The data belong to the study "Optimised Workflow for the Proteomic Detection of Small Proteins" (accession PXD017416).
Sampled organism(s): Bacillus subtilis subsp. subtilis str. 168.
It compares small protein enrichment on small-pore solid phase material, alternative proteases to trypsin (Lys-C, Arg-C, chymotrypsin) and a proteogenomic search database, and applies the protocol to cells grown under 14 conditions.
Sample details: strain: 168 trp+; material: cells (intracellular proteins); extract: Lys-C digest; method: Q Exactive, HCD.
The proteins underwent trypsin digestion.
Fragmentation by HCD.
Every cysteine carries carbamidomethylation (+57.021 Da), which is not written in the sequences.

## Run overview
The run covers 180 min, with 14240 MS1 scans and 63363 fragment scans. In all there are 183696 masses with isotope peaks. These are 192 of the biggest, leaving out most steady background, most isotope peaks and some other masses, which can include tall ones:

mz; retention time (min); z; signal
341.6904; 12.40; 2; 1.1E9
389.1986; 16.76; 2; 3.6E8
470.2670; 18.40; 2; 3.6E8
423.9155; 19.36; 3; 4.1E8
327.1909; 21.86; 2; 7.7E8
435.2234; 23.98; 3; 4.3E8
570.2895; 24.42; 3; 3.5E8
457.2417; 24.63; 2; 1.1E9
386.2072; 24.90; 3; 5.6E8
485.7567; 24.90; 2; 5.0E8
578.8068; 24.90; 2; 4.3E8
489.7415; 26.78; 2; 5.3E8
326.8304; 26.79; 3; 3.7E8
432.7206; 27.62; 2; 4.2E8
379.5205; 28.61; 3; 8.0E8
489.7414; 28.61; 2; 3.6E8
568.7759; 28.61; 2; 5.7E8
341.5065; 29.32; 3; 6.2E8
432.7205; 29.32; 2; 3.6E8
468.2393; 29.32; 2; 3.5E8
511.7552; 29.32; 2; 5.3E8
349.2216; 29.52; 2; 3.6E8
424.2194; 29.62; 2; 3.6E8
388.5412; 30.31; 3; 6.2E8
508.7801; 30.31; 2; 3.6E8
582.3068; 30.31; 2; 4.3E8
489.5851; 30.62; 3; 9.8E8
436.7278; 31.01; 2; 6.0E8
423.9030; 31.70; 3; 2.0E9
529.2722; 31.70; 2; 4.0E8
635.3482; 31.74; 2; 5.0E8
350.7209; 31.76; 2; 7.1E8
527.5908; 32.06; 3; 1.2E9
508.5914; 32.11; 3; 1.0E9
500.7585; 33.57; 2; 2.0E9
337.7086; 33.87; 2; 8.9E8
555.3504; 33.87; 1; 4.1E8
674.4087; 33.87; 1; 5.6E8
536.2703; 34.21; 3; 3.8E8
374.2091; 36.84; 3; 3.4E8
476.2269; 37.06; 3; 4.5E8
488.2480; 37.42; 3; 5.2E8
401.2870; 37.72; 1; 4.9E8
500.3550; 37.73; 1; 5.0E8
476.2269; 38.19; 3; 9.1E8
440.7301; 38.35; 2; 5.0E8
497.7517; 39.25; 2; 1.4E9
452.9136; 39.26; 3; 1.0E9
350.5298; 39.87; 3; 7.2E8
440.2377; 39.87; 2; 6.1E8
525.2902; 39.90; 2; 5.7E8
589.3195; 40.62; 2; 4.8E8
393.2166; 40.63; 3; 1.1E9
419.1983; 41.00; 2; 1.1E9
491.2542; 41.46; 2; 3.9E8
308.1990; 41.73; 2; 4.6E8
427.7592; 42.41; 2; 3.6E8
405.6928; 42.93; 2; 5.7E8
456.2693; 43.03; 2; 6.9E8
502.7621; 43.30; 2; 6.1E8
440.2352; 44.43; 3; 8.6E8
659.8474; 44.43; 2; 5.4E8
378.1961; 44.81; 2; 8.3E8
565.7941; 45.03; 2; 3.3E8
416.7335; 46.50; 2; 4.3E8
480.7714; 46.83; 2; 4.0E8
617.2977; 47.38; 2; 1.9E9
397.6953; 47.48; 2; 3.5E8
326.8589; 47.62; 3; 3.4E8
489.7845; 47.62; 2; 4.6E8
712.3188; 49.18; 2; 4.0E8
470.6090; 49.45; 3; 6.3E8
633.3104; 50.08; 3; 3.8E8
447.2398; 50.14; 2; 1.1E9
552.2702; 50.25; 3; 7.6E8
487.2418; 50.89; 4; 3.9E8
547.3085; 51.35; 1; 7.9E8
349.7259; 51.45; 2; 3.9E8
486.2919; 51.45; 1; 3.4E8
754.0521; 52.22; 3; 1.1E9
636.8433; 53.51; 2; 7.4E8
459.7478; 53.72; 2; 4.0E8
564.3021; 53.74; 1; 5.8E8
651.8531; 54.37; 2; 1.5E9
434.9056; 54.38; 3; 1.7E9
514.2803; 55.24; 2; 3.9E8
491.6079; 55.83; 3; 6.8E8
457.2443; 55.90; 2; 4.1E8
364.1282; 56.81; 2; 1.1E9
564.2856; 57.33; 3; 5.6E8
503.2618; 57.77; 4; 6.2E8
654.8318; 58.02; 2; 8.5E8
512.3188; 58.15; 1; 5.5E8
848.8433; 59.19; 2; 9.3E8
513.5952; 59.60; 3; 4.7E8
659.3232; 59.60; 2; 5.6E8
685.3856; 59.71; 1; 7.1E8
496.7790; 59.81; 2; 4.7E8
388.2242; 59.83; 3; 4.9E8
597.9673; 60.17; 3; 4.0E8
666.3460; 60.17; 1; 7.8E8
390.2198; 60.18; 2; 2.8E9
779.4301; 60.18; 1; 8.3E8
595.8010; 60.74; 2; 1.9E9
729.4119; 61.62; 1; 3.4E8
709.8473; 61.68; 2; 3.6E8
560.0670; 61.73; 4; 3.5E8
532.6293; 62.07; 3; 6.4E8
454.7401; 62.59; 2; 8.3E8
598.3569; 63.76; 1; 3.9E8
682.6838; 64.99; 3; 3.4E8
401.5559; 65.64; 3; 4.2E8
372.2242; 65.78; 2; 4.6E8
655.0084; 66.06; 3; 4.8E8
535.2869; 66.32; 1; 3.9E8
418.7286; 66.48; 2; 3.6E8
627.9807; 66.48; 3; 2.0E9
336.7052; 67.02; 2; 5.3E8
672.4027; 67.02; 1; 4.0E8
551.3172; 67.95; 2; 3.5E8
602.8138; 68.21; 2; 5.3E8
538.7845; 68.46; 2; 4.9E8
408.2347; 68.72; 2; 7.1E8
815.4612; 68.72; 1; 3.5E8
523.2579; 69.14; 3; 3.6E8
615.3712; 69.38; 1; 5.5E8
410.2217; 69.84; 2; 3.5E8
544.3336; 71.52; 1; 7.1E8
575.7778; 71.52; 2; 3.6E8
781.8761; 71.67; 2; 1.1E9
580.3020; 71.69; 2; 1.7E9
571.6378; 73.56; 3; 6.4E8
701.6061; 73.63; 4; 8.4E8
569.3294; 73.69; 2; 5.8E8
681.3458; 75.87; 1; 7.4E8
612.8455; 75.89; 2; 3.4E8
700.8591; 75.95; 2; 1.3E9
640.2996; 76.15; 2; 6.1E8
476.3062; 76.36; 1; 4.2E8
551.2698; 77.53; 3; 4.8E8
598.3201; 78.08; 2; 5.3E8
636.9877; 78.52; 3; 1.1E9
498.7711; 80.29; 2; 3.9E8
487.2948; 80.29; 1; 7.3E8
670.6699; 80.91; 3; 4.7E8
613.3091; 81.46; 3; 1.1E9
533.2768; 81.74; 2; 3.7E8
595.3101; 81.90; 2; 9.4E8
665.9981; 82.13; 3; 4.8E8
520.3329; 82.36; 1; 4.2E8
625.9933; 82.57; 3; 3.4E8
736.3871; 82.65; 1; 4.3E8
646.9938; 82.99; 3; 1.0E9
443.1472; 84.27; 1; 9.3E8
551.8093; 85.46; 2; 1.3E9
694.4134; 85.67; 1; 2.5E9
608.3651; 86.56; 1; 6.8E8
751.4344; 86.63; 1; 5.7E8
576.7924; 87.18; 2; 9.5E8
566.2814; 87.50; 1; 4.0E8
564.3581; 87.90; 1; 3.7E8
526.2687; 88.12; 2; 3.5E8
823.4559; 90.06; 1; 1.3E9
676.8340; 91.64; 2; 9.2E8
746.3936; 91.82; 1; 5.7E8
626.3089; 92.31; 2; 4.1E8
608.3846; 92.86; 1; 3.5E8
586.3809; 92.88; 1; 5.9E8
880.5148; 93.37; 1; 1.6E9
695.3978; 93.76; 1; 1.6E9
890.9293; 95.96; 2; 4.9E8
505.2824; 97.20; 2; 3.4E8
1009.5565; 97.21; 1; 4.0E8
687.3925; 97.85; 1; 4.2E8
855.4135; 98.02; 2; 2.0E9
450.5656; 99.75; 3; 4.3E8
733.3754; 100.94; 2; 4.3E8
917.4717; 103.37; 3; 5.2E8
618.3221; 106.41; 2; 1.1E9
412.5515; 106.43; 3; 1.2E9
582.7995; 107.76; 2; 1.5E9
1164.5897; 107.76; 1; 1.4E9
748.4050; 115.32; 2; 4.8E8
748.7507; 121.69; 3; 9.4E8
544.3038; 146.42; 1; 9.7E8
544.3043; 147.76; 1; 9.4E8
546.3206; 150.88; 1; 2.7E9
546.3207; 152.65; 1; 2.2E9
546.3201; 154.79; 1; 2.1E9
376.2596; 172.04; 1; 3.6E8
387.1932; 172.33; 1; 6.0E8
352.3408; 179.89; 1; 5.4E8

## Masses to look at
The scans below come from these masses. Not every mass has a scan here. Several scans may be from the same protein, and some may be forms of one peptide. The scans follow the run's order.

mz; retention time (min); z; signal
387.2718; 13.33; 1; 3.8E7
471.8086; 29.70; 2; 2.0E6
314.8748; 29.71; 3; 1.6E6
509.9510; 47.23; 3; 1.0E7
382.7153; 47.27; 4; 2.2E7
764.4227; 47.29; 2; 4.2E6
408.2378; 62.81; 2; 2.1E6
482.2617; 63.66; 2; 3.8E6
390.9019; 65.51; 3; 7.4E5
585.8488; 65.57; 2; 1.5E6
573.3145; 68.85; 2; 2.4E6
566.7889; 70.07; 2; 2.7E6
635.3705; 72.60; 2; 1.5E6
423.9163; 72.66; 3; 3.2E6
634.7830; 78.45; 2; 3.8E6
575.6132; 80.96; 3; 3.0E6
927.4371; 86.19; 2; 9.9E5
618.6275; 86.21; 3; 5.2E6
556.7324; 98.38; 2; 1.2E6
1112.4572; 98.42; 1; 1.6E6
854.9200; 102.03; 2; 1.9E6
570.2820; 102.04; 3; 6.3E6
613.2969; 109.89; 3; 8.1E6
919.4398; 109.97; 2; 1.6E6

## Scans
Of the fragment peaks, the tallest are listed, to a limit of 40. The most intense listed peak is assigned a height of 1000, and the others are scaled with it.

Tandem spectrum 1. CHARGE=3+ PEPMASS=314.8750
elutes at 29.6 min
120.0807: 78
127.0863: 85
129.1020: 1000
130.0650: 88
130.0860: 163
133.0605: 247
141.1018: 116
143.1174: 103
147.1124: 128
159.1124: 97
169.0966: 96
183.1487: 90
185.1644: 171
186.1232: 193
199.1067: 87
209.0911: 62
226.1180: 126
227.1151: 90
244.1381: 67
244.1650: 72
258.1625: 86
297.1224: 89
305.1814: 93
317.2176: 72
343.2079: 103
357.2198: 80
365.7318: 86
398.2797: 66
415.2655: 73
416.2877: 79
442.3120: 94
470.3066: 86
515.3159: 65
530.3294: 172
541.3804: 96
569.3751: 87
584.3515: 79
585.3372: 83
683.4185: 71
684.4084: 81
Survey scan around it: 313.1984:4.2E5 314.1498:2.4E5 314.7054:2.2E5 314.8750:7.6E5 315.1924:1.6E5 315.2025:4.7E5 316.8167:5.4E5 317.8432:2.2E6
Sequence: LVSRLINK
Confidence in the match: 99%
Also possible: none close
Source protein: Small ribosomal subunit protein uS7 (rpsG, P21469)
Fragment assignments: y1 (147.1124), y4 2+ (244.1650), y6 2+ (365.7318), y7 2+ (415.2655), b5 (569.3751), y1-H2O (129.1020), y1-NH3 (130.0860), a2 (185.1644), a5 (541.3804)

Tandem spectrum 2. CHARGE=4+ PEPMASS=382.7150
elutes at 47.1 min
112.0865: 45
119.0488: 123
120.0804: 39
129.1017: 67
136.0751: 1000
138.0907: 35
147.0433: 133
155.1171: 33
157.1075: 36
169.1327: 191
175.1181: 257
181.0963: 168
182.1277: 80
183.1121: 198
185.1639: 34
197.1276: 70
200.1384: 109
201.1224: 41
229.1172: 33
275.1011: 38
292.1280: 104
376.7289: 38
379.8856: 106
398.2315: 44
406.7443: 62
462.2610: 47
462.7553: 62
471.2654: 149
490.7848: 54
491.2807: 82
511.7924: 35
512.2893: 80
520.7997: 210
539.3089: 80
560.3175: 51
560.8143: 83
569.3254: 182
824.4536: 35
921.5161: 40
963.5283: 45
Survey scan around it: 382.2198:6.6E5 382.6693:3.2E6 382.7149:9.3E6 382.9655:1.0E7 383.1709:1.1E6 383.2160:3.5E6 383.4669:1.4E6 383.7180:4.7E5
Sequence: YQVPVEVRPERR
Confidence in the match: 99%
Also possible: none close
Source protein: Small ribosomal subunit protein uS7 (rpsG, P21469)
Fragment assignments: y1 (175.1181), y6 2+ (406.7443), y7 2+ (471.2654), y8 2+ (520.7997), y9 2+ (569.3254), y9 3+ (379.8856), b2 (292.1280), y1-H2O (157.1075), y6-NH3 2+ (398.2315), y7-H2O 2+ (462.2610), y7-NH3 2+ (462.7553), y8-H2O 2+ (511.7924), y8-NH3 2+ (512.2893), y9-H2O 2+ (560.3175), y9-NH3 2+ (560.8143), b2-NH3 (275.1011), int(VP-CO) (169.1327), int(VP) (197.1276), int(VE-CO) (201.1224), int(VE) (229.1172), immonium R-NH3 (112.0865), immonium Y (136.0751)

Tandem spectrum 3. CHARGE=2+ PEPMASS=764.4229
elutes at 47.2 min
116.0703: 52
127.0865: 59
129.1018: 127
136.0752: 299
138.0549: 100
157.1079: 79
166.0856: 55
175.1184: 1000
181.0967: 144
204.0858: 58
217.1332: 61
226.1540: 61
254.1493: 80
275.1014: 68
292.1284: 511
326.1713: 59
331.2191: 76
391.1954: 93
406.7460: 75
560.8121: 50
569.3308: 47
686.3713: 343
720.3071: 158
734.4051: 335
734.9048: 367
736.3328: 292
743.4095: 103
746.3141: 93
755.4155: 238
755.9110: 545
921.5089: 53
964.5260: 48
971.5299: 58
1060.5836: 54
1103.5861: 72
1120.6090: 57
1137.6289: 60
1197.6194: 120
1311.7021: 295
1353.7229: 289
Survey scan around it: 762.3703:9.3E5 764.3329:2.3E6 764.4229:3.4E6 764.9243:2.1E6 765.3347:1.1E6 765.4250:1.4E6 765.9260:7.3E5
The same neutral mass as scan 2, at another charge and at about the same time. Recurring here: that scan's b2, y1, y6 2+ and y9 2+.
Sequence: YQVPVEVRPERR
Confidence in the match: 99%
Also possible: none close
Source protein: Small ribosomal subunit protein uS7 (rpsG, P21469)
Fragment assignments: y1 (175.1184), y2 (331.2191), y6 2+ (406.7460), y9 (1137.6289), y9 2+ (569.3308), b2 (292.1284), b3 (391.1954), b8 (971.5299), b10 (1197.6194), b11 (1353.7229), y1-H2O (157.1079), y9-NH3 (1120.6090), y9-NH3 2+ (560.8121), b2-NH3 (275.1014), parent-H2O 2+ (755.4155), parent-NH3 2+ (755.9110), int(PVE) (326.1713), immonium Y (136.0752)

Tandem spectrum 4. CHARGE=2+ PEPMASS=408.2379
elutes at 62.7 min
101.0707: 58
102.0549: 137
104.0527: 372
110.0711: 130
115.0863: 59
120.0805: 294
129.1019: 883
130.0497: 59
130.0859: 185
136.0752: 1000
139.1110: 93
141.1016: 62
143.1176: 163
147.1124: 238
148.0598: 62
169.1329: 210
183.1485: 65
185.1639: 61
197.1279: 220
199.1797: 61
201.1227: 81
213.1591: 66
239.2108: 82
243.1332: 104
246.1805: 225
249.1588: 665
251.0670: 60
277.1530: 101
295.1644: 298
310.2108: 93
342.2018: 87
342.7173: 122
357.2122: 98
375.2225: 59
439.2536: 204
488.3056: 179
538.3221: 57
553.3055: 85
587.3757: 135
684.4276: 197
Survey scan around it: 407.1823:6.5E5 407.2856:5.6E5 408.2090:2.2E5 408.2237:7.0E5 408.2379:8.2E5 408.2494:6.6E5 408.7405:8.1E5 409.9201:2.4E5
Sequence: MPVLEVK
Confidence in the match: 99%
Also possible: none close
Source protein: Small ribosomal subunit protein uS7 (rpsG, P21469)
Fragment assignments: y1 (147.1124), y2 (246.1805), y3 (375.2225), y4 (488.3056), y5 (587.3757), y6 (684.4276), y6 2+ (342.7173), y1-H2O (129.1019), y1-NH3 (130.0859), y3-H2O (357.2122), int(PVL) (310.2108), int(VLE) (342.2018), int(PVLE) (439.2536), int(PVLEV) (538.3221), immonium E (102.0549), immonium M (104.0527)

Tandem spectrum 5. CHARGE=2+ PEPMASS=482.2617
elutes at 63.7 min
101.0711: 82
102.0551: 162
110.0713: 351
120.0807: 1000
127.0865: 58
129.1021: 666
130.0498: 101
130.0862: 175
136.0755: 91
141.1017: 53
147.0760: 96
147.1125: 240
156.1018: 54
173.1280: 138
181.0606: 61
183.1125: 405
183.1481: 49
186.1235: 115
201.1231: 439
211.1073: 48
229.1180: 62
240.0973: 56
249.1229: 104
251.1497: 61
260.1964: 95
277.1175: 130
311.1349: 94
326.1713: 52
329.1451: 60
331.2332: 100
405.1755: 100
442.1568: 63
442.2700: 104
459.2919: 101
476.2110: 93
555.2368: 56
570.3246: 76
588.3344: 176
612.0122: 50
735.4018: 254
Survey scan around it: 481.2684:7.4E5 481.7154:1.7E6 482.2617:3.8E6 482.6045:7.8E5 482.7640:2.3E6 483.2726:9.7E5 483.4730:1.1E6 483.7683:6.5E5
Sequence: EVFEQALK
Confidence in the match: 99%
Also possible: none close
Source protein: Small ribosomal subunit protein uS7 (rpsG, P21469)
Fragment assignments: y1 (147.1125), y2 (260.1964), y3 (331.2332), y4 (459.2919), y5 (588.3344), y6 (735.4018), b2 (229.1180), y1-H2O (129.1021), y1-NH3 (130.0862), y4-NH3 (442.2700), y5-H2O (570.3246), b2-H2O (211.1073), a1 (102.0551), a2 (201.1231), int(FE-CO) (249.1229), int(FE) (277.1175), int(EQA-H2O) (311.1349), int(EQA) (329.1451), int(FEQ) (405.1755), int(FEQA) (476.2110), immonium Q (101.0711), immonium F (120.0807)

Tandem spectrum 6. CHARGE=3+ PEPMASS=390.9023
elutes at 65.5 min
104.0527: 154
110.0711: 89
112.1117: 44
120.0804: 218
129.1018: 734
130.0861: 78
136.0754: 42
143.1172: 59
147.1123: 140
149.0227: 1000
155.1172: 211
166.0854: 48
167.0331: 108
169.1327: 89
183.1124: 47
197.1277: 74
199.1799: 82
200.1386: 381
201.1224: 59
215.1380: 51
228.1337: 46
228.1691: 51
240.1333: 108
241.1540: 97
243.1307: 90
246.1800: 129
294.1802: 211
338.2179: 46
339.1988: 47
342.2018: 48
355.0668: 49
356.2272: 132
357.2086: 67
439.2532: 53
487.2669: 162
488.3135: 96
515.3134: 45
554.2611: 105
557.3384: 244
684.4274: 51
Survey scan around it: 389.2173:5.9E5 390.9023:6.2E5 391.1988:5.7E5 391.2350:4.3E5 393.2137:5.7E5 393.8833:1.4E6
Against scan 4, this peptide measures about 355.22 Da heavier. Shared peaks include scan 4's y1, y2, y4 and y6.
Sequence: KNIMPVLEVK
Confidence in the match: 99%
Also possible: none close
Source protein: Small ribosomal subunit protein uS7 (rpsG, P21469)
Fragment assignments: y1 (147.1123), y2 (246.1800), y4 (488.3135), y6 (684.4274), b3 (356.2272), b4 (487.2669), b6 2+ (342.2018), y1-H2O (129.1018), y1-NH3 (130.0861), y2-H2O (228.1691), y3-H2O (357.2086), b3-H2O (338.2179), b3-NH3 (339.1988), int(PVLE) (439.2532), immonium M (104.0527)

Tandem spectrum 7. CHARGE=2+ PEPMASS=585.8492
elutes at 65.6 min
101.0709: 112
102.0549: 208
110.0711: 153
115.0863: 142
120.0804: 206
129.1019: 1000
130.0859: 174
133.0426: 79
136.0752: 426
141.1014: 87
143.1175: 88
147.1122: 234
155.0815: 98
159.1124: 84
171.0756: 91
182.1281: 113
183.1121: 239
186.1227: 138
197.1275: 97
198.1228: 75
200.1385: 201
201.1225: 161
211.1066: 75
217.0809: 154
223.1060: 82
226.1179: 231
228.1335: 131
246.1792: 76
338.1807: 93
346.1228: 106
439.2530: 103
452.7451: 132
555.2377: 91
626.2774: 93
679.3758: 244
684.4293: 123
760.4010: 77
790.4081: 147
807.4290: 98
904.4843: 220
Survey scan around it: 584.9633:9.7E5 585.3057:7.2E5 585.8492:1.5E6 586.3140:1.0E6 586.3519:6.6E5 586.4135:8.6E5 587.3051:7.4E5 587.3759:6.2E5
The same neutral mass as scan 6, at another charge and at about the same time. Shared peaks include scan 6's y1, y2 and y6.
Sequence: KNIMPVLEVK
Confidence in the match: 80%
Also possible: none of these, 20%
Source protein: Small ribosomal subunit protein uS7 (rpsG, P21469), if the peptide is right
Fragment assignments: y1 (147.1122), y2 (246.1792), y6 (684.4293), y1-H2O (129.1019), y1-NH3 (130.0859), b2-NH3 (226.1179), immonium E (102.0549)

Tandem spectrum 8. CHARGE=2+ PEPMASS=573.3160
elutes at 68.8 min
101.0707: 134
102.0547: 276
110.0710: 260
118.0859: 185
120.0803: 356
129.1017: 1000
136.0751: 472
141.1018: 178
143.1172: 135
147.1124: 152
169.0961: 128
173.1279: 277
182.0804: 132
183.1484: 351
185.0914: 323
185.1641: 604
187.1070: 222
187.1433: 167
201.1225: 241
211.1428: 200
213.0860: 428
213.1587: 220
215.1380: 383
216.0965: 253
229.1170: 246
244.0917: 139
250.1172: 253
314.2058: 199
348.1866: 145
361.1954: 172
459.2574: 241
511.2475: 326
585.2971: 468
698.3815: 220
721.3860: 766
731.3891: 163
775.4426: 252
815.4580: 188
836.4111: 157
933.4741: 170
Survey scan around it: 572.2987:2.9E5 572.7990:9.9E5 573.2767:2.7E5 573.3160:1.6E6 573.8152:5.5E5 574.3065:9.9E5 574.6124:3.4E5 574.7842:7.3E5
Sequence: VLPDPIYNSK
Confidence in the match: 99%
Also possible: none close
Source protein: Small ribosomal subunit protein uS7 (rpsG, P21469)
Fragment assignments: y1 (147.1124), y3 (348.1866), y4 (511.2475), y6 (721.3860), y6 2+ (361.1954), y7 (836.4111), b2 (213.1587), y1-H2O (129.1017), a2 (185.1641), immonium Y (136.0751)

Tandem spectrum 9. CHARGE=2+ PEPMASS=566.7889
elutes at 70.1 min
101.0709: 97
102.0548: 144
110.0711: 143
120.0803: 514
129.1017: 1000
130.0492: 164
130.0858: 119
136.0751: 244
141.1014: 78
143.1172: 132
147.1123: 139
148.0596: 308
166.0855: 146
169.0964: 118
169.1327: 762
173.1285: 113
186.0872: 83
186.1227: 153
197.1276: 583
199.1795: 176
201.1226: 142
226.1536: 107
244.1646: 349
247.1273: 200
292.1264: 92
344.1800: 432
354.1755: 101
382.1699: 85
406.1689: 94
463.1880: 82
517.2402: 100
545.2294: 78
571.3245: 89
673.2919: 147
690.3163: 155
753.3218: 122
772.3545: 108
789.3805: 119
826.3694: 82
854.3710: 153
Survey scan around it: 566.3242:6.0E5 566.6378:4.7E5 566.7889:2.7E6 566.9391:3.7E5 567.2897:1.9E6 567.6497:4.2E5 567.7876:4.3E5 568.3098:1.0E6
Sequence: VGGANYQVPVE
Confidence in the match: 70%
Also possible: none of these, 30%
Source protein: Small ribosomal subunit protein uS7 (rpsG, P21469), if the peptide is right
Fragment assignments: y1 (148.0596), y2 (247.1273), y3 (344.1800), b7 (690.3163), b8 (789.3805), y1-H2O (130.0492), b5-NH3 (382.1699), b6-NH3 (545.2294), b7-NH3 (673.2919), b8-NH3 (772.3545), a2 (129.1017), a3 (186.1227), int(GGA) (186.0872), int(NYQ) (406.1689), immonium Q (101.0709), immonium E (102.0548), immonium Y (136.0751)

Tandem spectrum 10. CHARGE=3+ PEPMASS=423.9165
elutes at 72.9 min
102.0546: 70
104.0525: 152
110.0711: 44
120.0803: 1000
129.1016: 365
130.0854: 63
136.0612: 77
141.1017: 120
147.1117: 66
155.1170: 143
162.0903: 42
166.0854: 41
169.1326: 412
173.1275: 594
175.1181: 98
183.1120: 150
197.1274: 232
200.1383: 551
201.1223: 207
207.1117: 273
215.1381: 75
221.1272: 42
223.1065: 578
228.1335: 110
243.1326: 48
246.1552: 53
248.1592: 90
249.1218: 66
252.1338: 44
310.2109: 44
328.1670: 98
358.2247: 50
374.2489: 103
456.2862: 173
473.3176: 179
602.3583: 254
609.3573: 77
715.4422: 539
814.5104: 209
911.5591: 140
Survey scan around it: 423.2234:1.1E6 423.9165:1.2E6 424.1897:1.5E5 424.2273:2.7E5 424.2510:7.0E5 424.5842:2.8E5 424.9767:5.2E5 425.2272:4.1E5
Sequence: NIMPVLEVKAR
Confidence in the match: 99%
Also possible: none close
Source protein: Small ribosomal subunit protein uS7 (rpsG, P21469)
Fragment assignments: y1 (175.1181), y2 (246.1552), y3 (374.2489), y4 (473.3176), y5 (602.3583), y6 (715.4422), y6 2+ (358.2247), y7 (814.5104), y8 (911.5591), y8 2+ (456.2862), b2 (228.1335), a2 (200.1383), int(PVL) (310.2109), int(MPV) (328.1670), immonium E (102.0546), immonium M (104.0525)

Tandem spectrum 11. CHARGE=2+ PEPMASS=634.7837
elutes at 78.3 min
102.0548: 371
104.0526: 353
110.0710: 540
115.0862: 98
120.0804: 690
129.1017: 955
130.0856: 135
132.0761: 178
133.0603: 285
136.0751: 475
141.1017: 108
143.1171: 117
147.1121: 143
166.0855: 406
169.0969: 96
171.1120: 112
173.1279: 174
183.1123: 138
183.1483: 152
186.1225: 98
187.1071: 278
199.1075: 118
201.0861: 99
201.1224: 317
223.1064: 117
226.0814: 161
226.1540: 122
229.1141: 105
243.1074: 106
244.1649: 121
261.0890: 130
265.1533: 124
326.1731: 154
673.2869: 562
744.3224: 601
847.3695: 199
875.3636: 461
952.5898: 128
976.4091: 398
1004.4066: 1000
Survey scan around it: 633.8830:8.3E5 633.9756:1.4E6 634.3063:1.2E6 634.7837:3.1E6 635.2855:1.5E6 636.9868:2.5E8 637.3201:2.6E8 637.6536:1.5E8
Sequence: ERTGNDAMEVF
Confidence in the match: 99%
Also possible: none close
Source protein: Small ribosomal subunit protein uS7 (rpsG, P21469)
Fragment assignments: y1 (166.0855), y2 (265.1533), b6 (673.2869), b7 (744.3224), b8 (875.3636), b9 (1004.4066), a1 (102.0548), a8 (847.3695), a9 (976.4091), int(ME) (261.0890), immonium M (104.0526), immonium F (120.0804)

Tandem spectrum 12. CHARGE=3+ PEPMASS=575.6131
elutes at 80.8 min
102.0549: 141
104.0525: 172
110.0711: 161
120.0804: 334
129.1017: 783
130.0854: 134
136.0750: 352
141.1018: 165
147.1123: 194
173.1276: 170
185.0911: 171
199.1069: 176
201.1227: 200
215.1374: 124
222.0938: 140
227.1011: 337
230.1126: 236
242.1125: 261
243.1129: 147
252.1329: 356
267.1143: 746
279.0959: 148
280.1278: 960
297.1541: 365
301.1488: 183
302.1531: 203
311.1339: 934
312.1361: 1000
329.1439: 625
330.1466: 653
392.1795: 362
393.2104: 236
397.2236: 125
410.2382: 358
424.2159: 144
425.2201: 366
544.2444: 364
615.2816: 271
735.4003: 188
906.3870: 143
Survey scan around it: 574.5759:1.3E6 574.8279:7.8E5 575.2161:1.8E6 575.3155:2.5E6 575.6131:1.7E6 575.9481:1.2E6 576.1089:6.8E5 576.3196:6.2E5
Sequence: RTGNDAM[Oxidation]EVFEQALK
Confidence in the match: 70%
Also possible: none of these, 30%
Source protein: Small ribosomal subunit protein uS7 (rpsG, P21469), if the peptide is right
Fragment assignments: y1 (147.1123), y6 (735.4003), b5 (544.2444), b6 (615.2816), y1-H2O (129.1017), y1-NH3 (130.0854), immonium E (102.0549), immonium M (104.0525), immonium F (120.0804)

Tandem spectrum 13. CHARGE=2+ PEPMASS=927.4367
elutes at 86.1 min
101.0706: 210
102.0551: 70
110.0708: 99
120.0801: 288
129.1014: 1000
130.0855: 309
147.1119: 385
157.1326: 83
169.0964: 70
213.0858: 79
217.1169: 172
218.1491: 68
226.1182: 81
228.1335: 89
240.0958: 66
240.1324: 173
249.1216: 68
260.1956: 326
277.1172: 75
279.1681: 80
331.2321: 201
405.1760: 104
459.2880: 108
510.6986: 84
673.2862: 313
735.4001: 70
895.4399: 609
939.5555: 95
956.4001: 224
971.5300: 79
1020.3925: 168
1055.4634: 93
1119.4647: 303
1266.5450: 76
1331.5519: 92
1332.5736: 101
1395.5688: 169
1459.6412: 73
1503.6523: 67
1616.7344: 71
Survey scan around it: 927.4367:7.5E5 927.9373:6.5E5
Against scan 5, this peptide measures about 890.35 Da heavier. The peaks in common include scan 5's y1, y2, y3, y4 and y6. Moved by the same mass: scan 5's b2 to 1119.4647 (b10 here).
Sequence: ERTGNDAM[Oxidation]EVFEQALK
Confidence in the match: 99%
Also possible: none close
Source protein: Small ribosomal subunit protein uS7 (rpsG, P21469)
Fragment assignments: y1 (147.1119), y2 (260.1956), y3 (331.2321), y4 (459.2880), y6 (735.4001), b6 (673.2862), b9 (1020.3925), b9 2+ (510.6986), b10 (1119.4647), b11 (1266.5450), b12 (1395.5688), y1-H2O (129.1014), y1-NH3 (130.0855), b9-CH4SO (956.4001), b10-CH4SO (1055.4634), b13-CH4SO (1459.6412), a1 (102.0551), parent-CH4SO 2+ (895.4399), int(FE-CO) (249.1216), int(FE) (277.1172), int(FEQ) (405.1760), immonium Q (101.0706), immonium F (120.0801)

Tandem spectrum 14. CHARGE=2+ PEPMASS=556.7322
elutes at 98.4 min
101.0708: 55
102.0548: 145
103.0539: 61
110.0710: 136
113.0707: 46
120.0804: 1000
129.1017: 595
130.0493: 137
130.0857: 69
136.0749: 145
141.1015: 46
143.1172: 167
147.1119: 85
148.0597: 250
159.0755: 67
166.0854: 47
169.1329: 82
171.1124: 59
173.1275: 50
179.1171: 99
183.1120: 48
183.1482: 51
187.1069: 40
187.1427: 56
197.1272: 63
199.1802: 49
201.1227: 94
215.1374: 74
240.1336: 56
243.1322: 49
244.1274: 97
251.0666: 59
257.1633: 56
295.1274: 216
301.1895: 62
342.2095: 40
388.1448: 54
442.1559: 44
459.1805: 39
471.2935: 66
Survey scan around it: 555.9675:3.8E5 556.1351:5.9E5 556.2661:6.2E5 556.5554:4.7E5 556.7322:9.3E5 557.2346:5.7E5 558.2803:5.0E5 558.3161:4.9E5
Sequence: TGNDAMEVFE
Confidence in the match: 99%
Also possible: none close
Source protein: Small ribosomal subunit protein uS7 (rpsG, P21469)
Fragment assignments: y1 (148.0597), y2 (295.1274), b2 (159.0755), b4 (388.1448), b5 (459.1805), y1-H2O (130.0493), b5-NH3 (442.1559), immonium E (102.0548), immonium F (120.0804)

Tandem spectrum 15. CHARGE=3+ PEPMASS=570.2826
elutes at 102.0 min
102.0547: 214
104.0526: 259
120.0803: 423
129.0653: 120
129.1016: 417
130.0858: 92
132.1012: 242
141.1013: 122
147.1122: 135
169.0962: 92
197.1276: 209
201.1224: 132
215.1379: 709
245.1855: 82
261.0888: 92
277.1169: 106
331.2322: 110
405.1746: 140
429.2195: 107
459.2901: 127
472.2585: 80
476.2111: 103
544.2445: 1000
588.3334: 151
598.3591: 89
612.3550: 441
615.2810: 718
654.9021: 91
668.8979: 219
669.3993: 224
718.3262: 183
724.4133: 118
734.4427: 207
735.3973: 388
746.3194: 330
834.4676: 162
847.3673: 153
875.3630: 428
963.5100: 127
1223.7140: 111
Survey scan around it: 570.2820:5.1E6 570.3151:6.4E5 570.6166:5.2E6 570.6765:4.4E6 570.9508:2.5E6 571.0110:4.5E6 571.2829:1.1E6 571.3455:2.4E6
Relative to scan 5, this peptide measures about 745.32 Da heavier. Recurring here: scan 5's y1, y3, y4, y5 and y6.
Sequence: RTGNDAMEVFEQALK
Confidence in the match: 99%
Also possible: none close
Source protein: Small ribosomal subunit protein uS7 (rpsG, P21469)
Fragment assignments: y1 (147.1122), y3 (331.2322), y4 (459.2901), y5 (588.3334), y6 (735.3973), y7 (834.4676), y8 (963.5100), b4 (429.2195), b5 (544.2445), b6 (615.2810), b7 (746.3194), b8 (875.3630), y1-H2O (129.1016), y1-NH3 (130.0858), a7 (718.3262), a8 (847.3673), int(ME) (261.0888), int(FE) (277.1169), int(FEQ) (405.1746), int(FEQA) (476.2111), immonium E (102.0547), immonium M (104.0526), immonium F (120.0803)

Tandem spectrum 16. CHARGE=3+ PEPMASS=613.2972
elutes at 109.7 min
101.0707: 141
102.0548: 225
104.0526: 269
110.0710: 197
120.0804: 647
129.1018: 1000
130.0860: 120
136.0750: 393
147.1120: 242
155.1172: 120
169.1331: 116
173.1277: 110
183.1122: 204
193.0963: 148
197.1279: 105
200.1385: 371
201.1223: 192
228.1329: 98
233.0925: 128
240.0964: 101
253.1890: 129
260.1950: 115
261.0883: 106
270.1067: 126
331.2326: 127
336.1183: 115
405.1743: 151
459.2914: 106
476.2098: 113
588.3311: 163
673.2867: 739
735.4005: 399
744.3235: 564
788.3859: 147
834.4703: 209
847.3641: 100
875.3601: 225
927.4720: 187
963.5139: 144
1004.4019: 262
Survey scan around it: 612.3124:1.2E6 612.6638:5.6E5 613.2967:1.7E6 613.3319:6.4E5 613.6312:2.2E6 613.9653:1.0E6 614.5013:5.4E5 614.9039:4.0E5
Compared with scan 13, the neutral mass is about 15.99 Da lighter. Recurring here: that scan's b6, y1, y2, y3, y4 and y6. Shifted by that mass: scan 13's b9 to 1004.4019.
Sequence: ERTGNDAMEVFEQALK
Confidence in the match: 99%
Also possible: none close
Source protein: Small ribosomal subunit protein uS7 (rpsG, P21469)
Fragment assignments: y1 (147.1120), y2 (260.1950), y3 (331.2326), y4 (459.2914), y5 (588.3311), y6 (735.4005), y7 (834.4703), y8 (963.5139), b6 (673.2867), b7 (744.3235), b8 (875.3601), b9 (1004.4019), y1-H2O (129.1018), y1-NH3 (130.0860), a1 (102.0548), a8 (847.3641), int(ME-CO) (233.0925), int(ME) (261.0883), int(FEQ) (405.1743), int(FEQA) (476.2098), immonium Q (101.0707), immonium M (104.0526), immonium F (120.0804)

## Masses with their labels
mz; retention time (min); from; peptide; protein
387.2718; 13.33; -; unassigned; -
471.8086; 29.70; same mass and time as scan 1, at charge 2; LVSRLINK; rpsG
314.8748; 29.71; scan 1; LVSRLINK; rpsG
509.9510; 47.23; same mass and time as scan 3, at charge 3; YQVPVEVRPERR; rpsG
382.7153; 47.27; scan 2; YQVPVEVRPERR; rpsG
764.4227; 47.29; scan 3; YQVPVEVRPERR; rpsG
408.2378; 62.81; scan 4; MPVLEVK; rpsG
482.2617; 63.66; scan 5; EVFEQALK; rpsG
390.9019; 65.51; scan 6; KNIMPVLEVK; rpsG
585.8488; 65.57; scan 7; KNIMPVLEVK (uncertain); rpsG, if the peptide is right
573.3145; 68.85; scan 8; VLPDPIYNSK; rpsG
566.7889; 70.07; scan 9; VGGANYQVPVE (uncertain); rpsG, if the peptide is right
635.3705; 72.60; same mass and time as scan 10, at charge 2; NIMPVLEVKAR; rpsG
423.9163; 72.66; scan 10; NIMPVLEVKAR; rpsG
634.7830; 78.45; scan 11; ERTGNDAMEVF; rpsG
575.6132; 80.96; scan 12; RTGNDAM[Oxidation]EVFEQALK (uncertain); rpsG, if the peptide is right
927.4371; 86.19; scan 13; ERTGNDAM[Oxidation]EVFEQALK; rpsG
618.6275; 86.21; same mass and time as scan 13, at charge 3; ERTGNDAM[Oxidation]EVFEQALK; rpsG
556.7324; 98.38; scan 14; TGNDAMEVFE; rpsG
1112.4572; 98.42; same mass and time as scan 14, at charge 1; TGNDAMEVFE; rpsG
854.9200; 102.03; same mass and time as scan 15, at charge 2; RTGNDAMEVFEQALK; rpsG
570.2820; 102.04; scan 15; RTGNDAMEVFEQALK; rpsG
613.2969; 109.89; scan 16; ERTGNDAMEVFEQALK; rpsG
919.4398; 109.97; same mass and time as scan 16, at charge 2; ERTGNDAMEVFEQALK; rpsG

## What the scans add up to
- Scans 1, 2, 3, 4, 5, 6, 8, 10, 11, 13, 14, 15 and 16: 11 peptides of Small ribosomal subunit protein uS7 (rpsG, P21469). These scans cover residues 12-29, 52-78 and 85-96 of its 156 residues. Scans 7, 9 and 12 may belong here too.